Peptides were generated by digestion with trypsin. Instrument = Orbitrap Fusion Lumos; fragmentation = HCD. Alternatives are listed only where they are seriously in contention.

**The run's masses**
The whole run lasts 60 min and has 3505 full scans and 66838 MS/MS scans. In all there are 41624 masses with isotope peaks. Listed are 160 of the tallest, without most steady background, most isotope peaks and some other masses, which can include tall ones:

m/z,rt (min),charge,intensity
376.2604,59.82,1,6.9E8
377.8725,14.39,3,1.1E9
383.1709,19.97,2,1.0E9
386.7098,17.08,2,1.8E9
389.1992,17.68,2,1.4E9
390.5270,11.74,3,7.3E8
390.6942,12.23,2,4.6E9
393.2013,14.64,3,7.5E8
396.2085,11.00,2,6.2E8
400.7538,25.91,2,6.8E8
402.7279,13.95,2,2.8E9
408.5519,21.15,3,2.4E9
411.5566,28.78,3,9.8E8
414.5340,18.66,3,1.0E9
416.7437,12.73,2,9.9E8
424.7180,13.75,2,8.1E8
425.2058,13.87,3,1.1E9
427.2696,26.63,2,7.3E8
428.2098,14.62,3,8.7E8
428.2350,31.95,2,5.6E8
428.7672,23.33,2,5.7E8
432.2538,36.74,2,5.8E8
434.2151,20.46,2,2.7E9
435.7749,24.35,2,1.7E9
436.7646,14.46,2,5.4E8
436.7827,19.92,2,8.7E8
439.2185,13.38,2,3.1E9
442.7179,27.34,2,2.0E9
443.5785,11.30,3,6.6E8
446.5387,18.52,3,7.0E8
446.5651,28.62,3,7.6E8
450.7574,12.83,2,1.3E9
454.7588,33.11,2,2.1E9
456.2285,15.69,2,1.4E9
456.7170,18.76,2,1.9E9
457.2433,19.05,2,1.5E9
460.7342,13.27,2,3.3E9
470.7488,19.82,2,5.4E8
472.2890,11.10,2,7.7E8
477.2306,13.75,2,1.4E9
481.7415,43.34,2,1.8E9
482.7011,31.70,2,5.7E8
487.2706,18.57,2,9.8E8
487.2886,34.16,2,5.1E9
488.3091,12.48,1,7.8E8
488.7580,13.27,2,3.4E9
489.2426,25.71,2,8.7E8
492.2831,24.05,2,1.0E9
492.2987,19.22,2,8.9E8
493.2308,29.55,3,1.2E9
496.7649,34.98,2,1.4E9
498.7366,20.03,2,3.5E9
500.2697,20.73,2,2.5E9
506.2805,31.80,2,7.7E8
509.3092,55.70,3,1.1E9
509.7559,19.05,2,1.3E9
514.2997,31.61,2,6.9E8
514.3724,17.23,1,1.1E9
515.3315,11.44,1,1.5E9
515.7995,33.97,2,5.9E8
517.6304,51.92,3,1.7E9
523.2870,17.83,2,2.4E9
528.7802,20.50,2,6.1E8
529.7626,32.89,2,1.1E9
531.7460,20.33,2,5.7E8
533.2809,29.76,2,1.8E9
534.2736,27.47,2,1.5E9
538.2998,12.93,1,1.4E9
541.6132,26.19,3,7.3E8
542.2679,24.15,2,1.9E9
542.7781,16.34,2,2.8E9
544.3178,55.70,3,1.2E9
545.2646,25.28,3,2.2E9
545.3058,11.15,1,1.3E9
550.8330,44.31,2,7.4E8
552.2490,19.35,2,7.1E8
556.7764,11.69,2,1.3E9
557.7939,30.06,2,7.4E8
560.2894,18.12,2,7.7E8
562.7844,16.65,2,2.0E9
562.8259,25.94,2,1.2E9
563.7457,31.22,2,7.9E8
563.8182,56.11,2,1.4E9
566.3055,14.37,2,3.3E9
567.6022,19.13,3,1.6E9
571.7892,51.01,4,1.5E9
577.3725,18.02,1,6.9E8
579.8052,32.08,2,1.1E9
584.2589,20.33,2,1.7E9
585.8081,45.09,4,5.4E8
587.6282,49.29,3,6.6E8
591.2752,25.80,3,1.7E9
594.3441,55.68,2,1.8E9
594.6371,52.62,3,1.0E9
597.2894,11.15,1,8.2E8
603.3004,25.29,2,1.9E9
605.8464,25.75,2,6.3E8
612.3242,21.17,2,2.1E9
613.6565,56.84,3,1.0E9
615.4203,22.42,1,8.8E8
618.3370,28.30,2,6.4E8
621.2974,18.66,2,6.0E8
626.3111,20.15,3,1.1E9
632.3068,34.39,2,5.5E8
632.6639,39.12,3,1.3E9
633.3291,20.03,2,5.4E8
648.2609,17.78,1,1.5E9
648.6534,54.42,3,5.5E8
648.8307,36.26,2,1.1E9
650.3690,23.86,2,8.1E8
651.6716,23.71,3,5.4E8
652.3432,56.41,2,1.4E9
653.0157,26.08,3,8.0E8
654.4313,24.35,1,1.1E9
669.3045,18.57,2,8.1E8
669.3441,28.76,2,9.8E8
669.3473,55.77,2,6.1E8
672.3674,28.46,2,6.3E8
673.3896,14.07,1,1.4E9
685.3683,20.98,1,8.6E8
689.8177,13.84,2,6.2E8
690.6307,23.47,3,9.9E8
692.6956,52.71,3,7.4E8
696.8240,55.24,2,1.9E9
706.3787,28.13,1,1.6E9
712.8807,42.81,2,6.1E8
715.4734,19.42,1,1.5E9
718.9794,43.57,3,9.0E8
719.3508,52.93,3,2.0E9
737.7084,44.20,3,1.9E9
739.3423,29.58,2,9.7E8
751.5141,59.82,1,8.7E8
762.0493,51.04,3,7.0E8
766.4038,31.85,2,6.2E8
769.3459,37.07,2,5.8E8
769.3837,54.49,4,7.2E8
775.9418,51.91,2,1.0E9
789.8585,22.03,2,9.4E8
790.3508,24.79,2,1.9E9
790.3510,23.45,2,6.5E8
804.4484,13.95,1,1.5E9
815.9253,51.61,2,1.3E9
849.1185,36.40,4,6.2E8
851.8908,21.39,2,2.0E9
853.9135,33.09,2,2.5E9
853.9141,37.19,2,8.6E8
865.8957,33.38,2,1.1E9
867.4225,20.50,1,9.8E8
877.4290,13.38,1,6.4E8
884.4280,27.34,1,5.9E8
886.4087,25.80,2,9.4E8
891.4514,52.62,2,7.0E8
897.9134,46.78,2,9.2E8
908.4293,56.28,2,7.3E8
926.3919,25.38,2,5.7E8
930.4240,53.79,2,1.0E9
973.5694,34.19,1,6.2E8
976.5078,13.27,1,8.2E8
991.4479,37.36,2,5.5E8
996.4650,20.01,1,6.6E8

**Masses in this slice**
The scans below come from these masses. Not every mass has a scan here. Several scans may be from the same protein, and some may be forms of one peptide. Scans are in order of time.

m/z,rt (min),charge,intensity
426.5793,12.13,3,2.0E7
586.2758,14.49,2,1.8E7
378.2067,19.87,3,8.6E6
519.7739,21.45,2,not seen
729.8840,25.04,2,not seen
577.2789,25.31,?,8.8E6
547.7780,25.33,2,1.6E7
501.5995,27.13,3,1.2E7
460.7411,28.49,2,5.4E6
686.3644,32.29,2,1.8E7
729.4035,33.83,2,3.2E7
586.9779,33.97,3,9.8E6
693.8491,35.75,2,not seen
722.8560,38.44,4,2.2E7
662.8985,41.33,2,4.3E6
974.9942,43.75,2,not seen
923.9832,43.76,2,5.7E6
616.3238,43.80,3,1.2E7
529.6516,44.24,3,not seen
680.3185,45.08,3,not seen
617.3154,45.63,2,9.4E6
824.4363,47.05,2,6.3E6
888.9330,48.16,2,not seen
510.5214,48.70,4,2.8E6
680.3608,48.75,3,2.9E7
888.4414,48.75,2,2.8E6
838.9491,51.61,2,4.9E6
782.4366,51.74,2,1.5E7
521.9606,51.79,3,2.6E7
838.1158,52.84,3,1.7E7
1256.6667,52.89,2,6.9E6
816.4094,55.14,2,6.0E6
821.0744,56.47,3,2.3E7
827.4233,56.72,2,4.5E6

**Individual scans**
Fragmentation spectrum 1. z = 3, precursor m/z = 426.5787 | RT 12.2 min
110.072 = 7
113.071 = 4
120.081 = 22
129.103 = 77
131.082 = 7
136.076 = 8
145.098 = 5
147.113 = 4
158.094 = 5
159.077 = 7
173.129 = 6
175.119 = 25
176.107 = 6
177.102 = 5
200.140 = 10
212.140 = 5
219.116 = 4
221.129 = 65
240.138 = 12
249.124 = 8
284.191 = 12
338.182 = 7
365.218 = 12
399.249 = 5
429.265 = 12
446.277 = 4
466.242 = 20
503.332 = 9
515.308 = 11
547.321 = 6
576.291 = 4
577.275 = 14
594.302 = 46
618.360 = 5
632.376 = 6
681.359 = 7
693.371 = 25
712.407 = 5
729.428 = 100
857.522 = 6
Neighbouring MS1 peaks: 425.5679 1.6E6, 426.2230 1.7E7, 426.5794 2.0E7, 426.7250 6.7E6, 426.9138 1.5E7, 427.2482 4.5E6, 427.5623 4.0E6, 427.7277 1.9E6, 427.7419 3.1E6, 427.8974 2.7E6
Possible sequences:
1. TFTAKPESVK(+14.02)R | leaning
2. TFTAKPE(+14.02)SVKR | doubtful
Localization is not certain.
Peak annotations, assuming the first:
| m/z | ion |
|---|---|
| 120.08 | F immonium |
| 158.09 | y1-NH3 |
| 175.12 | y1 |
| 200.14 | y3-NH3(2+) |
| 221.13 | a2 |
| 249.12 | b2 |
| 365.22 | y6(2+) |
| 429.27 | y7(2+) |
| 503.33 | y4 |
| 515.31 | y9(2+) |
| 632.38 | y5 |
| 712.41 | y6-NH3 |
| 729.43 | y6 |
| 857.52 | y7 |

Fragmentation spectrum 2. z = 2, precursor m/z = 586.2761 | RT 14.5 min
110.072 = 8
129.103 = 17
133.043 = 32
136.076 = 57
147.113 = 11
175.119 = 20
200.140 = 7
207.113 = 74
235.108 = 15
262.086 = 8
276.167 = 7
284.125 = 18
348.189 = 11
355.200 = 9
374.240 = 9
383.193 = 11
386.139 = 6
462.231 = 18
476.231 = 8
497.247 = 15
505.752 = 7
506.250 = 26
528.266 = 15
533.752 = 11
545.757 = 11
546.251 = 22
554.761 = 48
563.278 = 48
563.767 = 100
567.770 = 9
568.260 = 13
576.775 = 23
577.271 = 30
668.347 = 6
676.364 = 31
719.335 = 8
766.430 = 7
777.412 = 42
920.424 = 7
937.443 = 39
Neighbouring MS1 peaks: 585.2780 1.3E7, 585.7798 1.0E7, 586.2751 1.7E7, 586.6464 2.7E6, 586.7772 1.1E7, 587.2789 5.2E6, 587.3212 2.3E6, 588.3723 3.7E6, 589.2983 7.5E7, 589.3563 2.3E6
Possible sequences:
1. AYC(+57.02)TLTNNSK | confident
Peak annotations:
| m/z | ion |
|---|---|
| 129.10 | y1-H2O |
| 133.04 | C(cam) immonium |
| 136.08 | Y immonium |
| 147.11 | y1 |
| 207.11 | a2 |
| 235.11 | b2 |
| 262.09 | internal C(+57.02)T |
| 348.19 | y3 |
| 462.23 | y4 |
| 546.25 | y5-NH3 |
| 563.28 | y5 |
| 577.27 | prec-H2O(2+) |
| 676.36 | y6 |
| 777.41 | y7 |
| 920.42 | y8-NH3 |
| 937.44 | y8 |

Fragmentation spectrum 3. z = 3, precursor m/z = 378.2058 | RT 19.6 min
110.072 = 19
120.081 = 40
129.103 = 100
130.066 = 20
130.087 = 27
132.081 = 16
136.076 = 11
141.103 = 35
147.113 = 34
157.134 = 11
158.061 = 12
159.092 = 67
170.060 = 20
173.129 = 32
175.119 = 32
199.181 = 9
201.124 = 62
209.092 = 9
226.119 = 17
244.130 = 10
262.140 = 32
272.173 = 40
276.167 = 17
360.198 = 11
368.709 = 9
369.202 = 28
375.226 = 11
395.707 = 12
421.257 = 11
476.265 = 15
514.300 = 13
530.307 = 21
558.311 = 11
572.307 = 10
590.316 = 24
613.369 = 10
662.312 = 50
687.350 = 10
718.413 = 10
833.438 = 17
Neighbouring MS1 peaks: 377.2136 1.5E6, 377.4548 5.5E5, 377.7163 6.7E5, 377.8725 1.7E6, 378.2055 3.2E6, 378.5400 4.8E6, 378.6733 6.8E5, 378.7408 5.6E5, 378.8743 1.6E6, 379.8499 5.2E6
Possible sequences:
1. LWDKNTLDK | confident
Peak annotations:
| m/z | ion |
|---|---|
| 129.10 | y1-H2O |
| 130.09 | y1-NH3 |
| 147.11 | y1 |
| 159.09 | W immonium |
| 244.13 | y2-H2O |
| 262.14 | y2 |
| 272.17 | a2 |
| 375.23 | y3 |
| 572.31 | y5-H2O |
| 590.32 | y5 |
| 718.41 | y6 |
| 833.44 | y7 |

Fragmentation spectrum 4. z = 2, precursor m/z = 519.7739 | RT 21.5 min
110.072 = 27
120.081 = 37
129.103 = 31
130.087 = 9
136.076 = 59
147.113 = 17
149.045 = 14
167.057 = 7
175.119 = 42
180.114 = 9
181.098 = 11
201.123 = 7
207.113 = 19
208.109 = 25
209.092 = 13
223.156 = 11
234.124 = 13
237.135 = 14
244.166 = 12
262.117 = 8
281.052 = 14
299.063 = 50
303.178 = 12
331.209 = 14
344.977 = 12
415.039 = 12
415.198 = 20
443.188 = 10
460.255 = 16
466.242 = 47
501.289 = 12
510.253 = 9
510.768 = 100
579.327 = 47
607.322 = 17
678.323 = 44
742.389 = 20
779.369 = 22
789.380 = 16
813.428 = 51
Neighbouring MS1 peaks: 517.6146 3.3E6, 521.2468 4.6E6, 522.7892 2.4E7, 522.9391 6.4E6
Possible sequences:
1. QPAYLYQR | confident
Peak annotations:
| m/z | ion |
|---|---|
| 136.08 | Y immonium |
| 175.12 | y1 |
| 208.11 | b2-H2O |
| 209.09 | b2-NH3 |
| 303.18 | y2 |
| 466.24 | y3 |
| 510.77 | prec-H2O(2+) |
| 579.33 | y4 |
| 742.39 | y5 |
| 813.43 | y6 |

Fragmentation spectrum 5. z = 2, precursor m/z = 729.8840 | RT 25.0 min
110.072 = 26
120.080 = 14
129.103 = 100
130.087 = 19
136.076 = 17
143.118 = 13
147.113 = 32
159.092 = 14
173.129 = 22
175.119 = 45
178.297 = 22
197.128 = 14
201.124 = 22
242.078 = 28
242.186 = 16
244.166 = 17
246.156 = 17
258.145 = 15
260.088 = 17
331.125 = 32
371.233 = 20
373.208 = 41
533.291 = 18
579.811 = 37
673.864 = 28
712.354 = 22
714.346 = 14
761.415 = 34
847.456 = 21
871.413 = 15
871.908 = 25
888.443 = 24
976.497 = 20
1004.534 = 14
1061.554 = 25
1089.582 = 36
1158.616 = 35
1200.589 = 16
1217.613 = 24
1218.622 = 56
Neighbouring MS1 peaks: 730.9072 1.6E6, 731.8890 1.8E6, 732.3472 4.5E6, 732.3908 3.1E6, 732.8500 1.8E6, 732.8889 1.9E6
Possible sequences:
1. VNSPGGSVSASEVIR | fairly confident
Peak annotations:
| m/z | ion |
|---|---|
| 175.12 | y1 |
| 579.81 | y12(2+) |
| 761.42 | y7 |
| 1004.53 | y10 |
| 1061.55 | y11 |
| 1158.62 | y12 |

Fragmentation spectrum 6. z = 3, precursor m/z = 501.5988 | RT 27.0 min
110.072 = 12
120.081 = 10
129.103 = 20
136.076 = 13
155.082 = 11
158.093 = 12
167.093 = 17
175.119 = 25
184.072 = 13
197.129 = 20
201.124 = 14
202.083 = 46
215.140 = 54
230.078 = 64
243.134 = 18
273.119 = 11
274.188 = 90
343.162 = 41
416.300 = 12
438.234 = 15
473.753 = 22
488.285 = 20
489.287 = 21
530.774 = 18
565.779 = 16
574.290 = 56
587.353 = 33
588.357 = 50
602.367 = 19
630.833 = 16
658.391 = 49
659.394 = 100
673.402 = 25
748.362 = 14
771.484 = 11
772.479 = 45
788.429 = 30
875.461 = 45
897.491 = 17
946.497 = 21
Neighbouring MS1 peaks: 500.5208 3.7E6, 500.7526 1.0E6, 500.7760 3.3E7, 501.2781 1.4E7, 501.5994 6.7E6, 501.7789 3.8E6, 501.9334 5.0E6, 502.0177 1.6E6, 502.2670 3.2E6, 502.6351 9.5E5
Possible sequences:
1. ELISNASDAADKLR | confident
Peak annotations:
| m/z | ion |
|---|---|
| 158.09 | y1-NH3 |
| 175.12 | y1 |
| 215.14 | a2 |
| 243.13 | b2 |
| 273.12 | internal SNA |
| 416.30 | y3 |
| 438.23 | y8(2+) |
| 473.75 | y9(2+) |
| 530.77 | y10(2+) |
| 565.78 | y11-NH3(2+) |
| 574.29 | y11(2+) |
| 602.37 | y5 |
| 630.83 | y12(2+) |
| 673.40 | y6 |
| 788.43 | y7 |
| 875.46 | y8 |
| 946.50 | y9 |
Another precursor seems to contribute: NDLAVVDVR, 2+, precursor 500.78. Ions: b2 230.08, y2 274.19, b3 343.16, y4 488.29, y5 587.35, y6 658.39

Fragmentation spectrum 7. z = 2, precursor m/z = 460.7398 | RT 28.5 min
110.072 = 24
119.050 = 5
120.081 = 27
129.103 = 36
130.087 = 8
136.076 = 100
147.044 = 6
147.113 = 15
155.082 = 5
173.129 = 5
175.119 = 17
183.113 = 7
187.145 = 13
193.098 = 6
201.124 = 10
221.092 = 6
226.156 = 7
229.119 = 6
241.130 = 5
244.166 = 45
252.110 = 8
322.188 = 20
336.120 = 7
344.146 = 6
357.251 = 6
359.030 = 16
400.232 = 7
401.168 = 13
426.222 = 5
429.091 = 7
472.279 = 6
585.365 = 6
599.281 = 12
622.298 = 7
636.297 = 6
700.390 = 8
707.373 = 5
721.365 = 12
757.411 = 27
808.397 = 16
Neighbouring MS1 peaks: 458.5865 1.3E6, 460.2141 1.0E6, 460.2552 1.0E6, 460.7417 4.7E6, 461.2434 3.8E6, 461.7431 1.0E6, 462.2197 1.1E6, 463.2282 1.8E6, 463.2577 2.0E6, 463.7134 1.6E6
Possible sequences:
1. YGDIDLPK | confident
Peak annotations:
| m/z | ion |
|---|---|
| 129.10 | y1-H2O |
| 130.09 | y1-NH3 |
| 136.08 | Y immonium |
| 147.11 | y1 |
| 193.10 | a2 |
| 201.12 | internal DI-CO |
| 221.09 | b2 |
| 226.16 | y2-H2O |
| 229.12 | internal DI |
| 244.17 | y2 |
| 336.12 | b3 |
| 344.15 | internal DID |
| 357.25 | y3 |
| 401.17 | internal GDID |
| 472.28 | y4 |
| 585.37 | y5 |
| 700.39 | y6 |
| 757.41 | y7 |

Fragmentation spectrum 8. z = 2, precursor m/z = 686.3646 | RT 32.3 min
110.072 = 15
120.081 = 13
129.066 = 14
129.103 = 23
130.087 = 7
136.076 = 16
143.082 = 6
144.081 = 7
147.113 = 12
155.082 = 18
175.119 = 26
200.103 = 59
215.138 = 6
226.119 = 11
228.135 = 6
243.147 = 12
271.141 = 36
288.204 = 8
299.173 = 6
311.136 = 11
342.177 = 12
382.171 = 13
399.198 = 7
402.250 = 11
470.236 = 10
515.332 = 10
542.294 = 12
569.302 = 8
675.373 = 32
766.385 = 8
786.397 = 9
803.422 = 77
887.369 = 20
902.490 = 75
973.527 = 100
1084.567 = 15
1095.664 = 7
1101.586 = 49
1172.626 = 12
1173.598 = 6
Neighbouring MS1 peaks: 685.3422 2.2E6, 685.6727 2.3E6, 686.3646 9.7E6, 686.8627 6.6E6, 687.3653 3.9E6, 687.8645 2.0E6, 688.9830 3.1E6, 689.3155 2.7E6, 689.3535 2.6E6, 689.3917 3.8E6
Possible sequences:
1. GAAAQAVQC(+57.02)LNIR | confident
Peak annotations:
| m/z | ion |
|---|---|
| 129.07 | b2 |
| 143.08 | internal AA |
| 175.12 | y1 |
| 200.10 | b3 |
| 228.14 | internal VQ |
| 243.15 | a4 |
| 271.14 | b4 |
| 288.20 | y2 |
| 299.17 | internal QAV |
| 342.18 | internal AAAQ |
| 382.17 | b5-NH3 |
| 399.20 | b5 |
| 402.25 | y3 |
| 470.24 | b6 |
| 515.33 | y4 |
| 569.30 | b7 |
| 786.40 | y6-NH3 |
| 803.42 | y6 |
| 902.49 | y7 |
| 973.53 | y8 |
| 1084.57 | y9-NH3 |
| 1101.59 | y9 |
| 1172.63 | y10 |

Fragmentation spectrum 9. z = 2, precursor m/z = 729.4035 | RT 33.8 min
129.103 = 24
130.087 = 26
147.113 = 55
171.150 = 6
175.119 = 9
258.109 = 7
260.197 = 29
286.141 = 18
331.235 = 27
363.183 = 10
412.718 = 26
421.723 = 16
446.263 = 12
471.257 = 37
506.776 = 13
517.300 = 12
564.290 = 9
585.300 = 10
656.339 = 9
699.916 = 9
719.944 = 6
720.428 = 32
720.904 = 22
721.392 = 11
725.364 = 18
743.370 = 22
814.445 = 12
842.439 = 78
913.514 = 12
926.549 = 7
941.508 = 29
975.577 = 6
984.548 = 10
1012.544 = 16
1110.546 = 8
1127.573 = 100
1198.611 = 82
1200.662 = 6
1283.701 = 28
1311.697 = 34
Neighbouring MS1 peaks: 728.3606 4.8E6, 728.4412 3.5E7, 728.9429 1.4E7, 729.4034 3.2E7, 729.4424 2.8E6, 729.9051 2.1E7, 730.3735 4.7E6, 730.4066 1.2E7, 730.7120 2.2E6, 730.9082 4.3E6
Possible sequences:
1. RGEIEASVVADAIK | confident
Peak annotations:
| m/z | ion |
|---|---|
| 129.10 | y1-H2O |
| 130.09 | y1-NH3 |
| 147.11 | y1 |
| 258.11 | internal ADA |
| 260.20 | y2 |
| 286.14 | internal VAD |
| 331.24 | y3 |
| 363.18 | b7-H2O(2+) |
| 412.72 | b8-H2O(2+) |
| 421.72 | b8(2+) |
| 446.26 | y4 |
| 471.26 | b9(2+) |
| 506.78 | b10(2+) |
| 517.30 | y5 |
| 564.29 | b11(2+) |
| 585.30 | b5 |
| 656.34 | b6 |
| 725.36 | b7-H2O |
| 743.37 | b7 |
| 814.45 | a8 |
| 842.44 | b8 |
| 913.51 | a9 |
| 941.51 | b9 |
| 984.55 | y10-H2O |
| 1012.54 | b10 |
| 1110.55 | b11-NH3 |
| 1127.57 | b11 |
| 1198.61 | b12 |
| 1283.70 | a13 |
| 1311.70 | b13 |

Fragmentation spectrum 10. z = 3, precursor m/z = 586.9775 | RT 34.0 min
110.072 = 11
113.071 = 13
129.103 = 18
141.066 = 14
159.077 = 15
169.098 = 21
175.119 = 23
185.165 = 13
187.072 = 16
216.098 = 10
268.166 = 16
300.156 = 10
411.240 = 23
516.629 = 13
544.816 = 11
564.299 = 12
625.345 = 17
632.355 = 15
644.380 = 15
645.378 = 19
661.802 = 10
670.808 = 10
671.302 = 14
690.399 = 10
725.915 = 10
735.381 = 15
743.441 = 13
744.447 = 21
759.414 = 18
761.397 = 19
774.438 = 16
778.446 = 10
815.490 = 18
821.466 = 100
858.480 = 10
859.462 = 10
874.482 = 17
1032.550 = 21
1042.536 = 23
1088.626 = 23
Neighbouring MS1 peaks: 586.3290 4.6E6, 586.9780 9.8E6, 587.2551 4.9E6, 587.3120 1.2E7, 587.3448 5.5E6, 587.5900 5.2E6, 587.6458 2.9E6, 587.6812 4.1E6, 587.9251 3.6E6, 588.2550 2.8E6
Possible sequences:
1. DALEGNAPAVPVDVVHR | fairly confident
Peak annotations:
| m/z | ion |
|---|---|
| 110.07 | H immonium |
| 159.08 | a2 |
| 175.12 | y1 |
| 187.07 | b2 |
| 268.17 | internal PAV |
| 300.16 | b3 |
| 544.82 | y10(2+) |
| 625.35 | y5 |
| 671.30 | b7 |
| 821.47 | y7 |
| 1088.63 | y10 |

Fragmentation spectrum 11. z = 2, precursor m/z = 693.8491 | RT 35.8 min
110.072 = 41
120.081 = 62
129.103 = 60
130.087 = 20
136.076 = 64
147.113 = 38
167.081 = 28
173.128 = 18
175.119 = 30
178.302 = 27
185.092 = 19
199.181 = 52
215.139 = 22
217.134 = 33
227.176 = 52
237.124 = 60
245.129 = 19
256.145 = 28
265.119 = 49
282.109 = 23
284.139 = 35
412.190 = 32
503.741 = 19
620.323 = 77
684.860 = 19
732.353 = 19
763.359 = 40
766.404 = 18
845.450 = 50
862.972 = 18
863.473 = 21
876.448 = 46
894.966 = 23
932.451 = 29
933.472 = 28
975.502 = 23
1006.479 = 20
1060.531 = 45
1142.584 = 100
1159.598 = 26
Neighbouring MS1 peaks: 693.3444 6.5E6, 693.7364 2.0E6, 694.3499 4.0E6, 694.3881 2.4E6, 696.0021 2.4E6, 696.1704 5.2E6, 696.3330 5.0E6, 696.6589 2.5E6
Possible sequences:
1. TYFVLN(+0.98)GTSAANK | tentative
2. TYFVLNGTSAAN(+0.98)K | doubtful
Localization is not certain.
Peak annotations, assuming the first:
| m/z | ion |
|---|---|
| 120.08 | F immonium |
| 129.10 | y1-H2O |
| 130.09 | y1-NH3 |
| 136.08 | Y immonium |
| 147.11 | y1 |
| 237.12 | a2 |
| 265.12 | b2 |
| 412.19 | b3 |
| 763.36 | y8 |
| 876.45 | y9 |
| 975.50 | y10 |

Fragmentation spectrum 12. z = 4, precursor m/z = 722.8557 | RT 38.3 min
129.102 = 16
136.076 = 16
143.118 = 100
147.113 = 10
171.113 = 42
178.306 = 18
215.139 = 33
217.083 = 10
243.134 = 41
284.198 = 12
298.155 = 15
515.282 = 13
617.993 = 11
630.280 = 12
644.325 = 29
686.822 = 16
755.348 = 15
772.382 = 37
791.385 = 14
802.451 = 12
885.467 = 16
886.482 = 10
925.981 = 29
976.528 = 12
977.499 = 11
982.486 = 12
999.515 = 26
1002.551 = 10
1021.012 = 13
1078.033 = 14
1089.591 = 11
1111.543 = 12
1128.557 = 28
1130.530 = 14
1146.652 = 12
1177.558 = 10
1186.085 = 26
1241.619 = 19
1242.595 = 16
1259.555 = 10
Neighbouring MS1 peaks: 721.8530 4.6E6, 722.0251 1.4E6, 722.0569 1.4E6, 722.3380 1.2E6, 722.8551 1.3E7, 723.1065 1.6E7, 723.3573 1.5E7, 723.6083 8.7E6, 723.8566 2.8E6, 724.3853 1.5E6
Possible sequences: unassigned

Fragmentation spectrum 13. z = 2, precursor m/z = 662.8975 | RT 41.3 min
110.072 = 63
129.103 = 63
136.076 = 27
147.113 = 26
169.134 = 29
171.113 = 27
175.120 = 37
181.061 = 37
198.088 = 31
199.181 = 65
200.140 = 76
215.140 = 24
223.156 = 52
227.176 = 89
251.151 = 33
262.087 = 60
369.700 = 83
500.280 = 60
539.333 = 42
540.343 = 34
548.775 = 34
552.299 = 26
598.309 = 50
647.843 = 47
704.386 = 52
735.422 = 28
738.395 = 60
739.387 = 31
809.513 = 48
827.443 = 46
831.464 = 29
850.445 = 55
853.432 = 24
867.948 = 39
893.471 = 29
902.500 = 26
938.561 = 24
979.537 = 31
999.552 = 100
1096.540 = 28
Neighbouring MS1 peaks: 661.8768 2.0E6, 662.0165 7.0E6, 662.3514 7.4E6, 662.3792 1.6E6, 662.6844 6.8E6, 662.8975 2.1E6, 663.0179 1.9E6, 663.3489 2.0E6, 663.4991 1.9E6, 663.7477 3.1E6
Possible sequences:
1. LIVPAALSENAVK | fairly confident
Peak annotations:
| m/z | ion |
|---|---|
| 129.10 | y1-H2O |
| 147.11 | y1 |
| 199.18 | a2 |
| 227.18 | b2 |
| 500.28 | y10(2+) |
| 831.46 | y8 |
| 902.50 | y9 |
| 999.55 | y10 |

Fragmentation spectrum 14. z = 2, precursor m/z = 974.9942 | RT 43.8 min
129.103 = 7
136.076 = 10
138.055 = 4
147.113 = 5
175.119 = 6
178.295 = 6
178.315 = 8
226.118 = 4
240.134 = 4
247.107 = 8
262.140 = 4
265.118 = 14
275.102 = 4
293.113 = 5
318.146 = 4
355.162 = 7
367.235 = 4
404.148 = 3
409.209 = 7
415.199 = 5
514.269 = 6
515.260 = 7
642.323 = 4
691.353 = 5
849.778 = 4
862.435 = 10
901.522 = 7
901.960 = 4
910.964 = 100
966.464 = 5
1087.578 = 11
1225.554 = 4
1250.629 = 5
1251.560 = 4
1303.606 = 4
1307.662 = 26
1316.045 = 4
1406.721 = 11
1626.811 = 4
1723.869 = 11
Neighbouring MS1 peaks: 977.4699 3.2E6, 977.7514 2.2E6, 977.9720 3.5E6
Possible sequences:
1. GAPPGYVGYGEGGVLTEAVR | fairly confident
Peak annotations:
| m/z | ion |
|---|---|
| 136.08 | Y immonium |
| 175.12 | y1 |
| 226.12 | b3 |
| 318.15 | internal PGY |
| 415.20 | internal PPGY |
| 514.27 | internal PPGYV |
| 642.32 | b7 |
| 862.44 | y17(2+) |
| 901.52 | y9 |
| 901.96 | y18-H2O(2+) |
| 910.96 | y18(2+) |
| 966.46 | prec-NH3(2+) |
| 1087.58 | y11 |
| 1250.63 | y12 |
| 1307.66 | y13 |
| 1406.72 | y14 |
| 1626.81 | y16 |
| 1723.87 | y17 |

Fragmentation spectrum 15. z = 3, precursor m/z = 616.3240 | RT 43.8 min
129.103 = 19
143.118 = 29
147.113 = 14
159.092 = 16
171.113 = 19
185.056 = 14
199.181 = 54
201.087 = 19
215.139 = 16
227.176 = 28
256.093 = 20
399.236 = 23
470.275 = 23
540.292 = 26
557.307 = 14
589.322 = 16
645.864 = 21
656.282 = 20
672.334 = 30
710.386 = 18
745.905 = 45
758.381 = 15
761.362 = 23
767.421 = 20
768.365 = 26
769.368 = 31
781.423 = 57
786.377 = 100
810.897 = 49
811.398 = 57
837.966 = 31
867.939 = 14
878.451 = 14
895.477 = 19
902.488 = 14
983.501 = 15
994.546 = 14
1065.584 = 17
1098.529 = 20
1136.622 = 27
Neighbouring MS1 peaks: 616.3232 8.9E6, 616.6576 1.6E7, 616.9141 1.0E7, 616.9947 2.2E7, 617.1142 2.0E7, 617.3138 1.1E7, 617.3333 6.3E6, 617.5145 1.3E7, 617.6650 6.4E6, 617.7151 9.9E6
Possible sequences:
1. LLVANTHDTILC(+57.02)FSSR | fairly confident
Peak annotations:
| m/z | ion |
|---|---|
| 199.18 | a2 |
| 227.18 | b2 |
| 656.28 | y5 |
| 761.36 | y13(2+) |
| 769.37 | y6 |
| 810.90 | y14(2+) |
| 811.40 | y14(2+) 13C |
| 983.50 | y8 |
| 1098.53 | y9 |
Another precursor seems to contribute: VADWQIAAVQNIGQHAK, 3+, precursor 617.00. Ions: y1 147.11, b2 171.11, y5 540.29, y7 767.42, y8 895.48, y9 994.55, y10 1065.58, y11 1136.62

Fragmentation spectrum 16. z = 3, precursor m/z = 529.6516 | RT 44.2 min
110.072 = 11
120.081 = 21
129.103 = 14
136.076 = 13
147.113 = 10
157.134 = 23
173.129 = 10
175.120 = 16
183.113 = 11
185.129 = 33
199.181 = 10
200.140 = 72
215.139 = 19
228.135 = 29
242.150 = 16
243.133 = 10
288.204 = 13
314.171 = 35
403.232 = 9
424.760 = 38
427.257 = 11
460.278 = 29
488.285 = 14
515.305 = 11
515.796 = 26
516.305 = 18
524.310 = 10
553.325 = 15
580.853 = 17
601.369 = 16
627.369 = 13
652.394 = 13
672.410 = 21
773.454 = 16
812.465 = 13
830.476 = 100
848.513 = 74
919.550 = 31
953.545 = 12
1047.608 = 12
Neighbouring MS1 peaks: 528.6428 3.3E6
Possible sequences:
1. LAELLQAPVVH(+57.02)ALR | leaning
Peak annotations:
| m/z | ion |
|---|---|
| 110.07 | H immonium |
| 157.13 | a2 |
| 175.12 | y1 |
| 185.13 | b2 |
| 215.14 | internal EL-CO |
| 242.15 | internal LQ |
| 243.13 | internal EL |
| 288.20 | y2 |
| 314.17 | b3 |
| 424.76 | y7(2+) |
| 427.26 | b4 |
| 460.28 | y8(2+) |
| 515.80 | y9-NH3(2+) |
| 524.31 | y9(2+) |
| 553.33 | y4 |
| 580.85 | y10(2+) |
| 652.39 | y5 |
| 848.51 | y7 |
| 919.55 | y8 |
| 1047.61 | y9 |

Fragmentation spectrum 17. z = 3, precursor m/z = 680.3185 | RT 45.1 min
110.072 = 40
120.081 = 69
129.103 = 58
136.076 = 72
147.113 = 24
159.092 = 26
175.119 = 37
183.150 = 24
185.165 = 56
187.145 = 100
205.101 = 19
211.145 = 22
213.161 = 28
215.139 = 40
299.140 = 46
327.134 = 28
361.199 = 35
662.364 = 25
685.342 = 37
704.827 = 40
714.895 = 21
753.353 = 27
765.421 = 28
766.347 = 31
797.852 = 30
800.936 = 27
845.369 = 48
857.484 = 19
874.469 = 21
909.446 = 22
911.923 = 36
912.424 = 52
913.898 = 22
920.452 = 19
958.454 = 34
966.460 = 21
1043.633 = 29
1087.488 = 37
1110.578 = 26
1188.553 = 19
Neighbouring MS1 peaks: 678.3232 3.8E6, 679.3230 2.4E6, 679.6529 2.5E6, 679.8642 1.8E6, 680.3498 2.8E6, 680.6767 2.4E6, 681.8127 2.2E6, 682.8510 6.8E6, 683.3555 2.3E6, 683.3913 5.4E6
Possible sequences:
1. VLTMGDFSTELC(+57.02)GGTHASR | fairly confident
Peak annotations:
| m/z | ion |
|---|---|
| 110.07 | H immonium |
| 120.08 | F immonium |
| 175.12 | y1 |
| 185.17 | a2 |
| 213.16 | b2 |
| 685.34 | y7 |
| 797.85 | y15(2+) |
| 845.37 | y8 |
| 913.90 | y17(2+) |
| 958.45 | y9 |
| 1087.49 | y10 |
| 1188.55 | y11 |

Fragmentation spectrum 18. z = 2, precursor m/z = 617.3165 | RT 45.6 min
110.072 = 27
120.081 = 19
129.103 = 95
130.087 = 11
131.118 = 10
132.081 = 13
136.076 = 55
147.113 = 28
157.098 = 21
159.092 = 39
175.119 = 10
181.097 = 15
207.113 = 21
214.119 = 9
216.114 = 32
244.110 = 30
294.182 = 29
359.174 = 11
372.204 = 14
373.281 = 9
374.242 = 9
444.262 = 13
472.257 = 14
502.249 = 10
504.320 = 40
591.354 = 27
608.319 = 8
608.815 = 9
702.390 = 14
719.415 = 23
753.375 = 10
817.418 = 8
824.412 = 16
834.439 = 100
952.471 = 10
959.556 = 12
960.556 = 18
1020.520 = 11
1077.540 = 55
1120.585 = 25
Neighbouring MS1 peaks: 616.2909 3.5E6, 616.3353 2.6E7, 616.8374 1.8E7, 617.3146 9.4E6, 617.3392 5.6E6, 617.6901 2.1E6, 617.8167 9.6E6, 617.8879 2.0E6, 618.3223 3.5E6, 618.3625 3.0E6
Possible sequences:
1. GVGWDQSPIFK | confident
Peak annotations:
| m/z | ion |
|---|---|
| 120.08 | F immonium |
| 129.10 | a2 |
| 130.09 | y1-NH3 |
| 147.11 | y1 |
| 157.10 | b2 |
| 159.09 | W immonium |
| 214.12 | b3 |
| 216.11 | internal GW-CO |
| 244.11 | internal GW |
| 294.18 | y2 |
| 502.25 | y8-NH3(2+) |
| 504.32 | y4 |
| 591.35 | y5 |
| 608.32 | prec-H2O(2+) |
| 702.39 | y6-NH3 |
| 719.42 | y6 |
| 817.42 | y7-NH3 |
| 834.44 | y7 |
| 1020.52 | y8 |
| 1077.54 | y9 |

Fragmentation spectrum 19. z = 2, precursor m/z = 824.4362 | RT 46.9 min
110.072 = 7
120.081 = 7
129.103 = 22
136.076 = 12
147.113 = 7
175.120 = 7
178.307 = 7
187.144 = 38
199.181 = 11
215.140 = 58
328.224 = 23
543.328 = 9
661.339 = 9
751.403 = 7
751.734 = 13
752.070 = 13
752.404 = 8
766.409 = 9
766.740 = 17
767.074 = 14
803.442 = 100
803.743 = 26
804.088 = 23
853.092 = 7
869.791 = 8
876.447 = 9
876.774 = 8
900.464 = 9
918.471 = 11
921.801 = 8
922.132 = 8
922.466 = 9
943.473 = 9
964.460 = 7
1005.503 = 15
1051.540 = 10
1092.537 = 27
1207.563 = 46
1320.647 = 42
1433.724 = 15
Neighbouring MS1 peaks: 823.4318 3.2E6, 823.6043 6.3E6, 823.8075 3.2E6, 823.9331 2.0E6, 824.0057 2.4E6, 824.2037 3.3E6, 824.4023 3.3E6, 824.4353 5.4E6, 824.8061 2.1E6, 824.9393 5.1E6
Possible sequences:
1. TLILDSSDPYGPLTR | confident
Peak annotations:
| m/z | ion |
|---|---|
| 136.08 | Y immonium |
| 175.12 | y1 |
| 187.14 | a2 |
| 215.14 | b2 |
| 328.22 | b3 |
| 543.33 | y5 |
| 803.44 | y7 |
| 900.46 | y8-H2O |
| 918.47 | y8 |
| 1005.50 | y9 |
| 1092.54 | y10 |
| 1207.56 | y11 |
| 1320.65 | y12 |
| 1433.72 | y13 |

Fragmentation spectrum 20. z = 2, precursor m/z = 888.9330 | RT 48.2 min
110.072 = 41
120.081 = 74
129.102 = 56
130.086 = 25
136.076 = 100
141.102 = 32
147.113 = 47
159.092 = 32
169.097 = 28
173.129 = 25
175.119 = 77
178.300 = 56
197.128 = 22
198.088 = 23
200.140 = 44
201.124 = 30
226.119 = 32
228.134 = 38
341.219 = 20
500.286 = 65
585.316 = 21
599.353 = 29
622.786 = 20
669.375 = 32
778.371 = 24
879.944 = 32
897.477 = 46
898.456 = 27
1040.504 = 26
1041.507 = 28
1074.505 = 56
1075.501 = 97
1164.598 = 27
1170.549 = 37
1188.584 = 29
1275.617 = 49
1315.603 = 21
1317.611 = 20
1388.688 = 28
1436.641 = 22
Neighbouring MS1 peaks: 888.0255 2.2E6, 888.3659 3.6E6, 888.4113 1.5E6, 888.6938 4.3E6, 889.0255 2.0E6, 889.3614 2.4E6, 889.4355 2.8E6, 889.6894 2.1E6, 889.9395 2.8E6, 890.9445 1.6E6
Possible sequences:
1. YPQLSLPNTEWN(+0.98)SAR | tentative
2. YPQLSLPN(+0.98)TEWNSAR | doubtful
Localization is not certain.
Peak annotations, assuming the first:
| m/z | ion |
|---|---|
| 136.08 | Y immonium |
| 159.09 | W immonium |
| 175.12 | y1 |
| 879.94 | prec-H2O(2+) |
| 1075.50 | y9 |
| 1170.55 | y10-H2O |
| 1188.58 | y10 |
| 1275.62 | y11 |
| 1388.69 | y12 |

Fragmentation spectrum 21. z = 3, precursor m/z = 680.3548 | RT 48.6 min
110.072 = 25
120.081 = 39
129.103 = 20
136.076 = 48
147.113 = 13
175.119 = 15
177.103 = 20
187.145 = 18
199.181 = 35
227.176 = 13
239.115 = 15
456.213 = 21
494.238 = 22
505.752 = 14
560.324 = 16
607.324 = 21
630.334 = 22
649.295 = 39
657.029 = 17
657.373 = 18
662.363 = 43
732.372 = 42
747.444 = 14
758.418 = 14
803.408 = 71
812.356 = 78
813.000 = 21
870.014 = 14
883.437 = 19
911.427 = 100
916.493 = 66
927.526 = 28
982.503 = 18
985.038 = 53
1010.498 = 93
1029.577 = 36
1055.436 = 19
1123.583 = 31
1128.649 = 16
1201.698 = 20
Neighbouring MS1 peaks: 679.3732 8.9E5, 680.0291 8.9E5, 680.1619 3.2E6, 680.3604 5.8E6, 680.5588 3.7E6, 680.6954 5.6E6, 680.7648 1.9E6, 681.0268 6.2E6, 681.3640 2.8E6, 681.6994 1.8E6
Possible sequences:
1. RYD(+14.02)AEYVVILAGDHIYK | tentative
2. RYDAE(+14.02)YVVILAGDHIYK | doubtful
3. R(+14.02)YDAEYVVILAGDHIYK | doubtful
Localization is not certain.
Peak annotations, assuming the first:
| m/z | ion |
|---|---|
| 110.07 | H immonium |
| 129.10 | y1-H2O |
| 136.08 | Y immonium |
| 147.11 | y1 |
| 199.18 | internal IL-CO |
| 227.18 | internal IL |
| 456.21 | b7(2+) |
| 505.75 | b8(2+) |
| 560.32 | y4 |
| 649.30 | b5 |
| 732.37 | y6 |
| 803.41 | y7 |
| 812.36 | b6 |
| 883.44 | a7 |
| 911.43 | b7 |
| 916.49 | y8 |
| 982.50 | a8 |
| 1010.50 | b8 |
| 1029.58 | y9 |
| 1123.58 | b9 |
| 1128.65 | y10 |

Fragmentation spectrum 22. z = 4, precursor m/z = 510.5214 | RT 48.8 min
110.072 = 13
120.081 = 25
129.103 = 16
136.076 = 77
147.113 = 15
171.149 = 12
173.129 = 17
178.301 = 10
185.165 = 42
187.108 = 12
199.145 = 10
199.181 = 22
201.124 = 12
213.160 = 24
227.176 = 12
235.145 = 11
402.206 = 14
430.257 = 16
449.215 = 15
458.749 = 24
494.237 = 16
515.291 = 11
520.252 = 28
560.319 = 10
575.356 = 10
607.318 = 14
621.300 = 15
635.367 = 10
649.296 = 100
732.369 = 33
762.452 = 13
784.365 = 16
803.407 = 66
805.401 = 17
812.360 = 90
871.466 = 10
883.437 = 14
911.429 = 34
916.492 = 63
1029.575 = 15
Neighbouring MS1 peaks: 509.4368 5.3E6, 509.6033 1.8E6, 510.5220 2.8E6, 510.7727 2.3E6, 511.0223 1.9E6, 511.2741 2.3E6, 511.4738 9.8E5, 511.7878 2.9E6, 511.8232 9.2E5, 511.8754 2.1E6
Possible sequences: not identified

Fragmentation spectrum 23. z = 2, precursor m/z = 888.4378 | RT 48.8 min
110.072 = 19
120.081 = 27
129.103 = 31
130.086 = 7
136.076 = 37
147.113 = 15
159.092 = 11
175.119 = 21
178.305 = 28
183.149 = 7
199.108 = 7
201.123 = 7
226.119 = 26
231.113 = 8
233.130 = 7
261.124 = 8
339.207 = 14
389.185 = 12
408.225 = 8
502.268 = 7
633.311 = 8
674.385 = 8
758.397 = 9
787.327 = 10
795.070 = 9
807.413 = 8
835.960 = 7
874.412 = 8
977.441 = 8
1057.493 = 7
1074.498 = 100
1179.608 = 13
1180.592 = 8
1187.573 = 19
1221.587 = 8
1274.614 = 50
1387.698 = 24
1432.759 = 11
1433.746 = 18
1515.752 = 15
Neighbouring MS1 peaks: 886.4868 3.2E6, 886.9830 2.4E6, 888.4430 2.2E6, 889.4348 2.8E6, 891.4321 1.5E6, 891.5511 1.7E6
Possible sequences:
1. YPQLSLPNTEWNSAR | confident
Peak annotations:
| m/z | ion |
|---|---|
| 136.08 | Y immonium |
| 159.09 | W immonium |
| 175.12 | y1 |
| 201.12 | internal LS |
| 226.12 | internal PQ |
| 233.13 | a2 |
| 261.12 | b2 |
| 389.19 | b3 |
| 502.27 | b4 |
| 633.31 | y5 |
| 977.44 | y8 |
| 1074.50 | y9 |
| 1187.57 | y10 |
| 1274.61 | y11 |
| 1387.70 | y12 |
| 1515.75 | y13 |

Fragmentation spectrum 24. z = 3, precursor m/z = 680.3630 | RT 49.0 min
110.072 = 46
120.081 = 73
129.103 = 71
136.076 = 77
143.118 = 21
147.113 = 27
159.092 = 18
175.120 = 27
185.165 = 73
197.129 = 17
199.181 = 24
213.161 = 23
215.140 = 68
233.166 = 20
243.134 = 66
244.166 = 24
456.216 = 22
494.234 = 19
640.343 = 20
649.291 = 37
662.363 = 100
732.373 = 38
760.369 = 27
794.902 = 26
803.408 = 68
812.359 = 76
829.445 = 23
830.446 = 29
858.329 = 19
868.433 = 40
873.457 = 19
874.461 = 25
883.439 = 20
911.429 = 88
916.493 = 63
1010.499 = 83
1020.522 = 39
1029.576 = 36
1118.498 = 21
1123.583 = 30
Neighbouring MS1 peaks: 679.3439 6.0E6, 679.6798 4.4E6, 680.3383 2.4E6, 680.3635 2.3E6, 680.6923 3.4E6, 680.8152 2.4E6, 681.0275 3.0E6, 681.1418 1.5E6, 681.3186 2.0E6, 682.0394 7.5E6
Possible sequences:
1. RYD(+14.02)AEYVVILAGDHIYK | tentative
2. RYDAE(+14.02)YVVILAGDHIYK | doubtful
3. R(+14.02)YDAEYVVILAGDHIYK | doubtful
Localization is not certain.
Peak annotations, assuming the first:
| m/z | ion |
|---|---|
| 110.07 | H immonium |
| 129.10 | y1-H2O |
| 136.08 | Y immonium |
| 147.11 | y1 |
| 185.17 | internal VI-CO |
| 213.16 | internal VI |
| 456.22 | b7(2+) |
| 649.29 | b5 |
| 732.37 | y6 |
| 803.41 | y7 |
| 812.36 | b6 |
| 883.44 | a7 |
| 911.43 | b7 |
| 916.49 | y8 |
| 1010.50 | b8 |
| 1029.58 | y9 |
| 1123.58 | b9 |

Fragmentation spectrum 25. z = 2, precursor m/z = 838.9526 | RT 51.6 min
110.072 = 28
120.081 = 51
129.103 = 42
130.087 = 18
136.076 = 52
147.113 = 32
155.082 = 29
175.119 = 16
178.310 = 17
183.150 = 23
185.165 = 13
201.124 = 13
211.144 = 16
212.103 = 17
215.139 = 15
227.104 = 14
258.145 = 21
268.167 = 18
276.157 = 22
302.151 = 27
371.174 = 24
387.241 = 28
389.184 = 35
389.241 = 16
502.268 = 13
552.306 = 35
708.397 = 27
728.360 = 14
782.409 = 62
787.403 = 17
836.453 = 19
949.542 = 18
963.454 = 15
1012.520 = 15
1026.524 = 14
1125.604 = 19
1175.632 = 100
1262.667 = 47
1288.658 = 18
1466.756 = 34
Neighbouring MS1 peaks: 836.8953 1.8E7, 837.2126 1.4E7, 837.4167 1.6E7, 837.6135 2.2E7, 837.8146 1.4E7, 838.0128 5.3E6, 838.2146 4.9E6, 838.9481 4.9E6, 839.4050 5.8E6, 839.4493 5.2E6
Possible sequences:
1. LPGFSPELQGVYIEK | confident
Peak annotations:
| m/z | ion |
|---|---|
| 120.08 | F immonium |
| 129.10 | y1-H2O |
| 130.09 | y1-NH3 |
| 136.08 | Y immonium |
| 147.11 | y1 |
| 155.08 | internal PG |
| 183.15 | a2 |
| 211.14 | b2 |
| 227.10 | internal PE |
| 258.15 | y2-H2O |
| 268.17 | b3 |
| 276.16 | y2 |
| 302.15 | internal PGF |
| 389.18 | internal PGFS |
| 389.24 | y3 |
| 502.27 | b5 |
| 552.31 | y4 |
| 708.40 | y6 |
| 728.36 | b7 |
| 782.41 | y14(2+) |
| 836.45 | y7 |
| 949.54 | y8 |
| 1026.52 | b10 |
| 1125.60 | b11 |
| 1175.63 | y10 |
| 1262.67 | y11 |
| 1288.66 | b12 |
| 1466.76 | y13 |

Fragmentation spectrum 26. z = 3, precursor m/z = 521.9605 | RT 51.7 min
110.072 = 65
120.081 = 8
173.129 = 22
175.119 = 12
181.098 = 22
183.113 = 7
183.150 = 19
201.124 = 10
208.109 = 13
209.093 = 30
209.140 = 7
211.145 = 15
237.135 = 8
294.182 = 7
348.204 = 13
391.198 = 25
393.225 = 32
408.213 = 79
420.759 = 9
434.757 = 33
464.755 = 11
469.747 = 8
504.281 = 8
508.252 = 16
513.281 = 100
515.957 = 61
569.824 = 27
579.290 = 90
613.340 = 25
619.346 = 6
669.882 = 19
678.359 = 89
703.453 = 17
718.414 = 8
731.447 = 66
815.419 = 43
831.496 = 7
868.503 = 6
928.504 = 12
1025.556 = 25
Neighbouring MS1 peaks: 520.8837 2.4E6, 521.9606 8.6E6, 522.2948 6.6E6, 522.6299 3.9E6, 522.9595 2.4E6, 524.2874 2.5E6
Possible sequences:
1. QPLSLPLHVADAFR | confident
Peak annotations:
| m/z | ion |
|---|---|
| 110.07 | H immonium |
| 120.08 | F immonium |
| 173.13 | internal LS-CO |
| 175.12 | y1 |
| 183.11 | internal LS-H2O |
| 183.15 | internal PL-CO |
| 201.12 | internal LS |
| 208.11 | b2-H2O |
| 209.09 | b2-NH3 |
| 209.14 | internal HV-CO |
| 211.15 | internal PL |
| 237.14 | internal HV |
| 348.20 | internal PLH |
| 393.23 | y3 |
| 408.21 | y7(2+) |
| 434.76 | b8-H2O(2+) |
| 464.76 | y8(2+) |
| 504.28 | y9-H2O(2+) |
| 508.25 | y4 |
| 513.28 | y9(2+) |
| 515.96 | prec-H2O(3+) |
| 569.82 | y10(2+) |
| 579.29 | y5 |
| 613.34 | y11(2+) |
| 619.35 | b6-NH3 |
| 669.88 | y12(2+) |
| 678.36 | y6 |
| 718.41 | y13(2+) |
| 731.45 | b7-H2O |
| 815.42 | y7 |
| 868.50 | b8-H2O |
| 928.50 | y8 |
| 1025.56 | y9 |

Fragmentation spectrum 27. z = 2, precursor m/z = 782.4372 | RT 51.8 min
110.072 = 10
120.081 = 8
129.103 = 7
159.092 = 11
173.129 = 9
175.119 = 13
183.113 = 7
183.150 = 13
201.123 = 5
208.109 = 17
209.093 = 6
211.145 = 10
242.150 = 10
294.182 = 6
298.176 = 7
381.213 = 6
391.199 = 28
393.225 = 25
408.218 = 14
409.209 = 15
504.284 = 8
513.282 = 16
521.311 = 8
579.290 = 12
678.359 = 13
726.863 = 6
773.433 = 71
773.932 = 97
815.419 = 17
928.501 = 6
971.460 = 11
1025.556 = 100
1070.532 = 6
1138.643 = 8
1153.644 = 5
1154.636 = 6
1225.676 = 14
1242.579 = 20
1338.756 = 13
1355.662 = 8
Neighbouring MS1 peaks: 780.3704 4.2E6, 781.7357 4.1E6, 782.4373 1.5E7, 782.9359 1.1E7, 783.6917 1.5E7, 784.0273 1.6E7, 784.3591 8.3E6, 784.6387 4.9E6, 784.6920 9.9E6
The same neutral mass as scan 26, in a different charge state and at about the same time. Recurring here: scan 26's y1, y3, y5, y6, y7, y8, y9 and y9(2+).
Possible sequences:
1. QPLSLPLHVADAFR | confident
Peak annotations:
| m/z | ion |
|---|---|
| 110.07 | H immonium |
| 120.08 | F immonium |
| 173.13 | internal LS-CO |
| 175.12 | y1 |
| 183.11 | internal LS-H2O |
| 201.12 | internal LS |
| 208.11 | b2-H2O |
| 209.09 | b2-NH3 |
| 298.18 | internal PLS |
| 393.23 | y3 |
| 409.21 | b4-NH3 |
| 513.28 | y9(2+) |
| 521.31 | b5-H2O |
| 579.29 | y5 |
| 678.36 | y6 |
| 773.43 | prec-H2O(2+) |
| 773.93 | prec-NH3(2+) |
| 815.42 | y7 |
| 928.50 | y8 |
| 1025.56 | y9 |
| 1138.64 | y10 |
| 1153.64 | b11-H2O |
| 1225.68 | y11 |
| 1338.76 | y12 |
Another precursor seems to contribute: LPIGDVATQYFADR, 2+, precursor 783.40. Ions: b2 211.15, y8 971.46, y9 1070.53, y11 1242.58, y12 1355.66

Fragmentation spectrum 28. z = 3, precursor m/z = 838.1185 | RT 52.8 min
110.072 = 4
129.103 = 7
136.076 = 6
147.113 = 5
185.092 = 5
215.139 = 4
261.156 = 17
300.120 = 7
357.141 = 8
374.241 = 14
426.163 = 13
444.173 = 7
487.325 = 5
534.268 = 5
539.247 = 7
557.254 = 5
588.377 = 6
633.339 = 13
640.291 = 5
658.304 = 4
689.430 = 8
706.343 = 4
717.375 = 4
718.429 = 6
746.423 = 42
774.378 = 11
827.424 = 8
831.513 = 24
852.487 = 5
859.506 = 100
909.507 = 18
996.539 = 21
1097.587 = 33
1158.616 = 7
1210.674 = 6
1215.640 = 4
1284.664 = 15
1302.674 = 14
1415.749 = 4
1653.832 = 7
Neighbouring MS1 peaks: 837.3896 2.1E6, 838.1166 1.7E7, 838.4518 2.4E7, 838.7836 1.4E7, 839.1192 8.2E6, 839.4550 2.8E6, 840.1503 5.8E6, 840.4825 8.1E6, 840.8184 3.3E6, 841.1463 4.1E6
Possible sequences:
1. TRFEVLIPSDGSITSGYTTIINK | confident
Peak annotations:
| m/z | ion |
|---|---|
| 129.10 | y1-H2O |
| 136.08 | Y immonium |
| 147.11 | y1 |
| 185.09 | internal PS |
| 215.14 | internal IT |
| 261.16 | y2 |
| 300.12 | internal PSD |
| 357.14 | internal PSDG |
| 374.24 | y3 |
| 444.17 | internal PSDGS |
| 487.33 | y4 |
| 534.27 | b4 |
| 588.38 | y5 |
| 633.34 | b5 |
| 718.43 | a6 |
| 746.42 | b6 |
| 827.42 | y16(2+) |
| 831.51 | a7 |
| 852.49 | y7 |
| 859.51 | b7 |
| 909.51 | y8 |
| 996.54 | y9 |
| 1097.59 | y10 |
| 1158.62 | b10 |
| 1210.67 | y11 |
| 1215.64 | b11 |
| 1284.66 | b12-H2O |
| 1302.67 | b12 |
| 1415.75 | b13 |
| 1653.83 | y16 |

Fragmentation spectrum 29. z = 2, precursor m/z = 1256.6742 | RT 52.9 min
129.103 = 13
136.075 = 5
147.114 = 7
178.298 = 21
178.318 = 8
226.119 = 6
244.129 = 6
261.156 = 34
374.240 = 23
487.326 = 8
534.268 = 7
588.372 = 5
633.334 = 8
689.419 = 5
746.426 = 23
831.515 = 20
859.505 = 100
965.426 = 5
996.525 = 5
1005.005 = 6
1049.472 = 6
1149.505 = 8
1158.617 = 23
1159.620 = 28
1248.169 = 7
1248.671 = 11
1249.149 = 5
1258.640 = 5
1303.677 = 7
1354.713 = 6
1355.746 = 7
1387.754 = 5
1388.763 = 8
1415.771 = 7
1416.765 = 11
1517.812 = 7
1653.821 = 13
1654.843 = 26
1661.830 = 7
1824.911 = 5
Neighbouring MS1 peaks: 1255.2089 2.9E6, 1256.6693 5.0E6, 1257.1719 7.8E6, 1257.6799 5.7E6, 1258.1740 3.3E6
The same neutral mass as scan 28, in a different charge state and at about the same time. The peaks in common include that scan's b13, y1, y2, y3, y4, y5, y9 and y16.
Possible sequences:
1. TRFEVLIPSDGSITSGYTTIINK | confident
Peak annotations:
| m/z | ion |
|---|---|
| 129.10 | y1-H2O |
| 136.08 | Y immonium |
| 147.11 | y1 |
| 244.13 | y2-NH3 |
| 261.16 | y2 |
| 374.24 | y3 |
| 487.33 | y4 |
| 534.27 | b4 |
| 588.37 | y5 |
| 633.33 | b5 |
| 689.42 | y6 |
| 746.43 | b6 |
| 831.52 | a7 |
| 859.51 | b7 |
| 996.53 | y9 |
| 1005.01 | b19-NH3(2+) |
| 1158.62 | b10 |
| 1159.62 | b10 13C |
| 1248.17 | prec-NH3(2+) |
| 1248.67 | prec-NH3(2+) 13C |
| 1354.71 | y13 |
| 1387.75 | a13 |
| 1388.76 | a13 13C |
| 1415.77 | b13 |
| 1416.77 | b13 13C |
| 1653.82 | y16 |

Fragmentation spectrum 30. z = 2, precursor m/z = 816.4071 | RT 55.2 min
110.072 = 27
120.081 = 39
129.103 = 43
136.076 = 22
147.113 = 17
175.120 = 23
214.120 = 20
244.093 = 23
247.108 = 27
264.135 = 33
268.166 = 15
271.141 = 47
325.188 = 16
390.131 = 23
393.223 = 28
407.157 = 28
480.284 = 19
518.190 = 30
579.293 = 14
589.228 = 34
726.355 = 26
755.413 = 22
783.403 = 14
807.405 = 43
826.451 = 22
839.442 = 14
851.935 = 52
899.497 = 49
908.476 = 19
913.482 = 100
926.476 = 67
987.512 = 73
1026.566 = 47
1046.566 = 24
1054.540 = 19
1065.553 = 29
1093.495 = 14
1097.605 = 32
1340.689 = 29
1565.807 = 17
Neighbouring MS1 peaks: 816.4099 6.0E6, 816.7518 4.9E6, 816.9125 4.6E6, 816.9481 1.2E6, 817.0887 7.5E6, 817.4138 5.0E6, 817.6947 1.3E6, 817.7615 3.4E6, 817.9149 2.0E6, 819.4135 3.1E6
Possible sequences:
1. QYDQAISAFQSFVK | confident
Peak annotations:
| m/z | ion |
|---|---|
| 120.08 | F immonium |
| 129.10 | y1-H2O |
| 136.08 | Y immonium |
| 147.11 | y1 |
| 244.09 | internal DQ |
| 264.14 | a2 |
| 390.13 | b3-NH3 |
| 407.16 | b3 |
| 480.28 | y4 |
| 518.19 | b4-NH3 |
| 589.23 | b5-NH3 |
| 755.41 | y6 |
| 807.41 | prec-H2O(2+) |
| 826.45 | y7 |
| 913.48 | y8 |
| 1026.57 | y9 |
| 1097.61 | y10 |
| 1340.69 | y12 |

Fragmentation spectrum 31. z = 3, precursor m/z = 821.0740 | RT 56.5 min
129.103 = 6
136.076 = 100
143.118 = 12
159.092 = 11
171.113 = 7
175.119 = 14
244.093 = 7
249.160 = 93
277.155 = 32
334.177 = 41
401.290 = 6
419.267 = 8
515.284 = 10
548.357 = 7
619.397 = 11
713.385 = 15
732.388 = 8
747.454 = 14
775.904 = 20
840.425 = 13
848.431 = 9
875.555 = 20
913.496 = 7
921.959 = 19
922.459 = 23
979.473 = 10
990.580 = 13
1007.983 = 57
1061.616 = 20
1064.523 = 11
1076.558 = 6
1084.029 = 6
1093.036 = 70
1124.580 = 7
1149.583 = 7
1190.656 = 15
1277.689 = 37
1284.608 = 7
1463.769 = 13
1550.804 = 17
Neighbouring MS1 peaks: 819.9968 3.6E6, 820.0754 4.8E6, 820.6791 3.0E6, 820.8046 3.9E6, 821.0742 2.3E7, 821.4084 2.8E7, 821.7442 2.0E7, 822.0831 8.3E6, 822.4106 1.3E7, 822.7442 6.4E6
Possible sequences:
1. YLGLGDYESWSEADKQAFLIR | confident
Peak annotations:
| m/z | ion |
|---|---|
| 136.08 | Y immonium |
| 143.12 | internal LG-CO |
| 159.09 | W immonium |
| 171.11 | internal LG |
| 175.12 | y1 |
| 249.16 | a2 |
| 277.16 | b2 |
| 334.18 | b3 |
| 401.29 | y3 |
| 548.36 | y4 |
| 619.40 | y5 |
| 732.39 | y12(2+) |
| 747.45 | y6 |
| 775.90 | y13(2+) |
| 840.43 | y14(2+) |
| 875.56 | y7 |
| 921.96 | y15(2+) |
| 922.46 | y15(2+) 13C |
| 979.47 | y16(2+) |
| 990.58 | y8 |
| 1007.98 | y17(2+) |
| 1061.62 | y9 |
| 1064.52 | y18(2+) |
| 1084.03 | y19-H2O(2+) |
| 1093.04 | y19(2+) |
| 1149.58 | y20(2+) |
| 1190.66 | y10 |
| 1277.69 | y11 |
| 1463.77 | y12 |
| 1550.80 | y13 |

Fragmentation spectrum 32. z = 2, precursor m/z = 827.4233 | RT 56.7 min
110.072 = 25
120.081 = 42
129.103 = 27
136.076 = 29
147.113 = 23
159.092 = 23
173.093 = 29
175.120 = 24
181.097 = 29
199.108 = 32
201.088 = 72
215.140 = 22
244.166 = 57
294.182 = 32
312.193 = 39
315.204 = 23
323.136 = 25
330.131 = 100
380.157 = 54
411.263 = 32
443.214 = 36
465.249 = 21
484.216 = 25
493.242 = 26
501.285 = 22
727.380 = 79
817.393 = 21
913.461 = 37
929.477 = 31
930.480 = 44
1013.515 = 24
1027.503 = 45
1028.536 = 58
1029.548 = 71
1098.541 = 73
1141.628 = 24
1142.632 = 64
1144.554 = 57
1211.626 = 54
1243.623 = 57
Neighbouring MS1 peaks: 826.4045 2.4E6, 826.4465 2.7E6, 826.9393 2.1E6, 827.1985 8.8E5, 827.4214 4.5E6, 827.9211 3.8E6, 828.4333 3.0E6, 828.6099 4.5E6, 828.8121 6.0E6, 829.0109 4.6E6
Possible sequences:
1. AEEILANWPEWAPK | confident
Peak annotations:
| m/z | ion |
|---|---|
| 129.10 | y1-H2O |
| 147.11 | y1 |
| 159.09 | W immonium |
| 173.09 | a2 |
| 201.09 | b2 |
| 244.17 | y2 |
| 315.20 | y3 |
| 330.13 | b3 |
| 443.21 | b4 |
| 501.29 | y4 |
| 727.38 | y6 |
| 913.46 | y7 |
| 1027.50 | y8 |
| 1098.54 | y9 |
| 1211.63 | y10 |

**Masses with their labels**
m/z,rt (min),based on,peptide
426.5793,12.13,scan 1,TFTAKPESVK(+14.02)R (site uncertain)
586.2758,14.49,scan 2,AYC(+57.02)TLTNNSK
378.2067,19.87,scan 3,LWDKNTLDK
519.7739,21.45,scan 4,QPAYLYQR
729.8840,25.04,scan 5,VNSPGGSVSASEVIR
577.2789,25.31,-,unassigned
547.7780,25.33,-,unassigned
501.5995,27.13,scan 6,ELISNASDAADKLR
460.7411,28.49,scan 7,YGDIDLPK
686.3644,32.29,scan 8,GAAAQAVQC(+57.02)LNIR
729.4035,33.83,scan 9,RGEIEASVVADAIK
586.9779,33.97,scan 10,DALEGNAPAVPVDVVHR
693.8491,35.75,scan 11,TYFVLN(+0.98)GTSAANK (only a guess)
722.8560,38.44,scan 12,unassigned
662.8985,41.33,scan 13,LIVPAALSENAVK
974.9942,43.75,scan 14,GAPPGYVGYGEGGVLTEAVR
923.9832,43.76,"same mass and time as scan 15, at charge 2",LLVANTHDTILC(+57.02)FSSR
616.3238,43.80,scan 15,LLVANTHDTILC(+57.02)FSSR
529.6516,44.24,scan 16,LAELLQAPVVH(+57.02)ALR (uncertain)
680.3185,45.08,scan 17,VLTMGDFSTELC(+57.02)GGTHASR
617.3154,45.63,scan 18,GVGWDQSPIFK
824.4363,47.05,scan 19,TLILDSSDPYGPLTR
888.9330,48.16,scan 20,YPQLSLPNTEWN(+0.98)SAR (only a guess)
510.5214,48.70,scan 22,unassigned
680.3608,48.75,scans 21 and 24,RYD(+14.02)AEYVVILAGDHIYK (site uncertain)
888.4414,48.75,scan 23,YPQLSLPNTEWNSAR
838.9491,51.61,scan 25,LPGFSPELQGVYIEK
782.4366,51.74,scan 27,QPLSLPLHVADAFR
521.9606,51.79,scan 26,QPLSLPLHVADAFR
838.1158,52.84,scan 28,TRFEVLIPSDGSITSGYTTIINK
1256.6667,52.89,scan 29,TRFEVLIPSDGSITSGYTTIINK
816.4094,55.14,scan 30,QYDQAISAFQSFVK
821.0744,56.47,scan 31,YLGLGDYESWSEADKQAFLIR
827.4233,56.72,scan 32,AEEILANWPEWAPK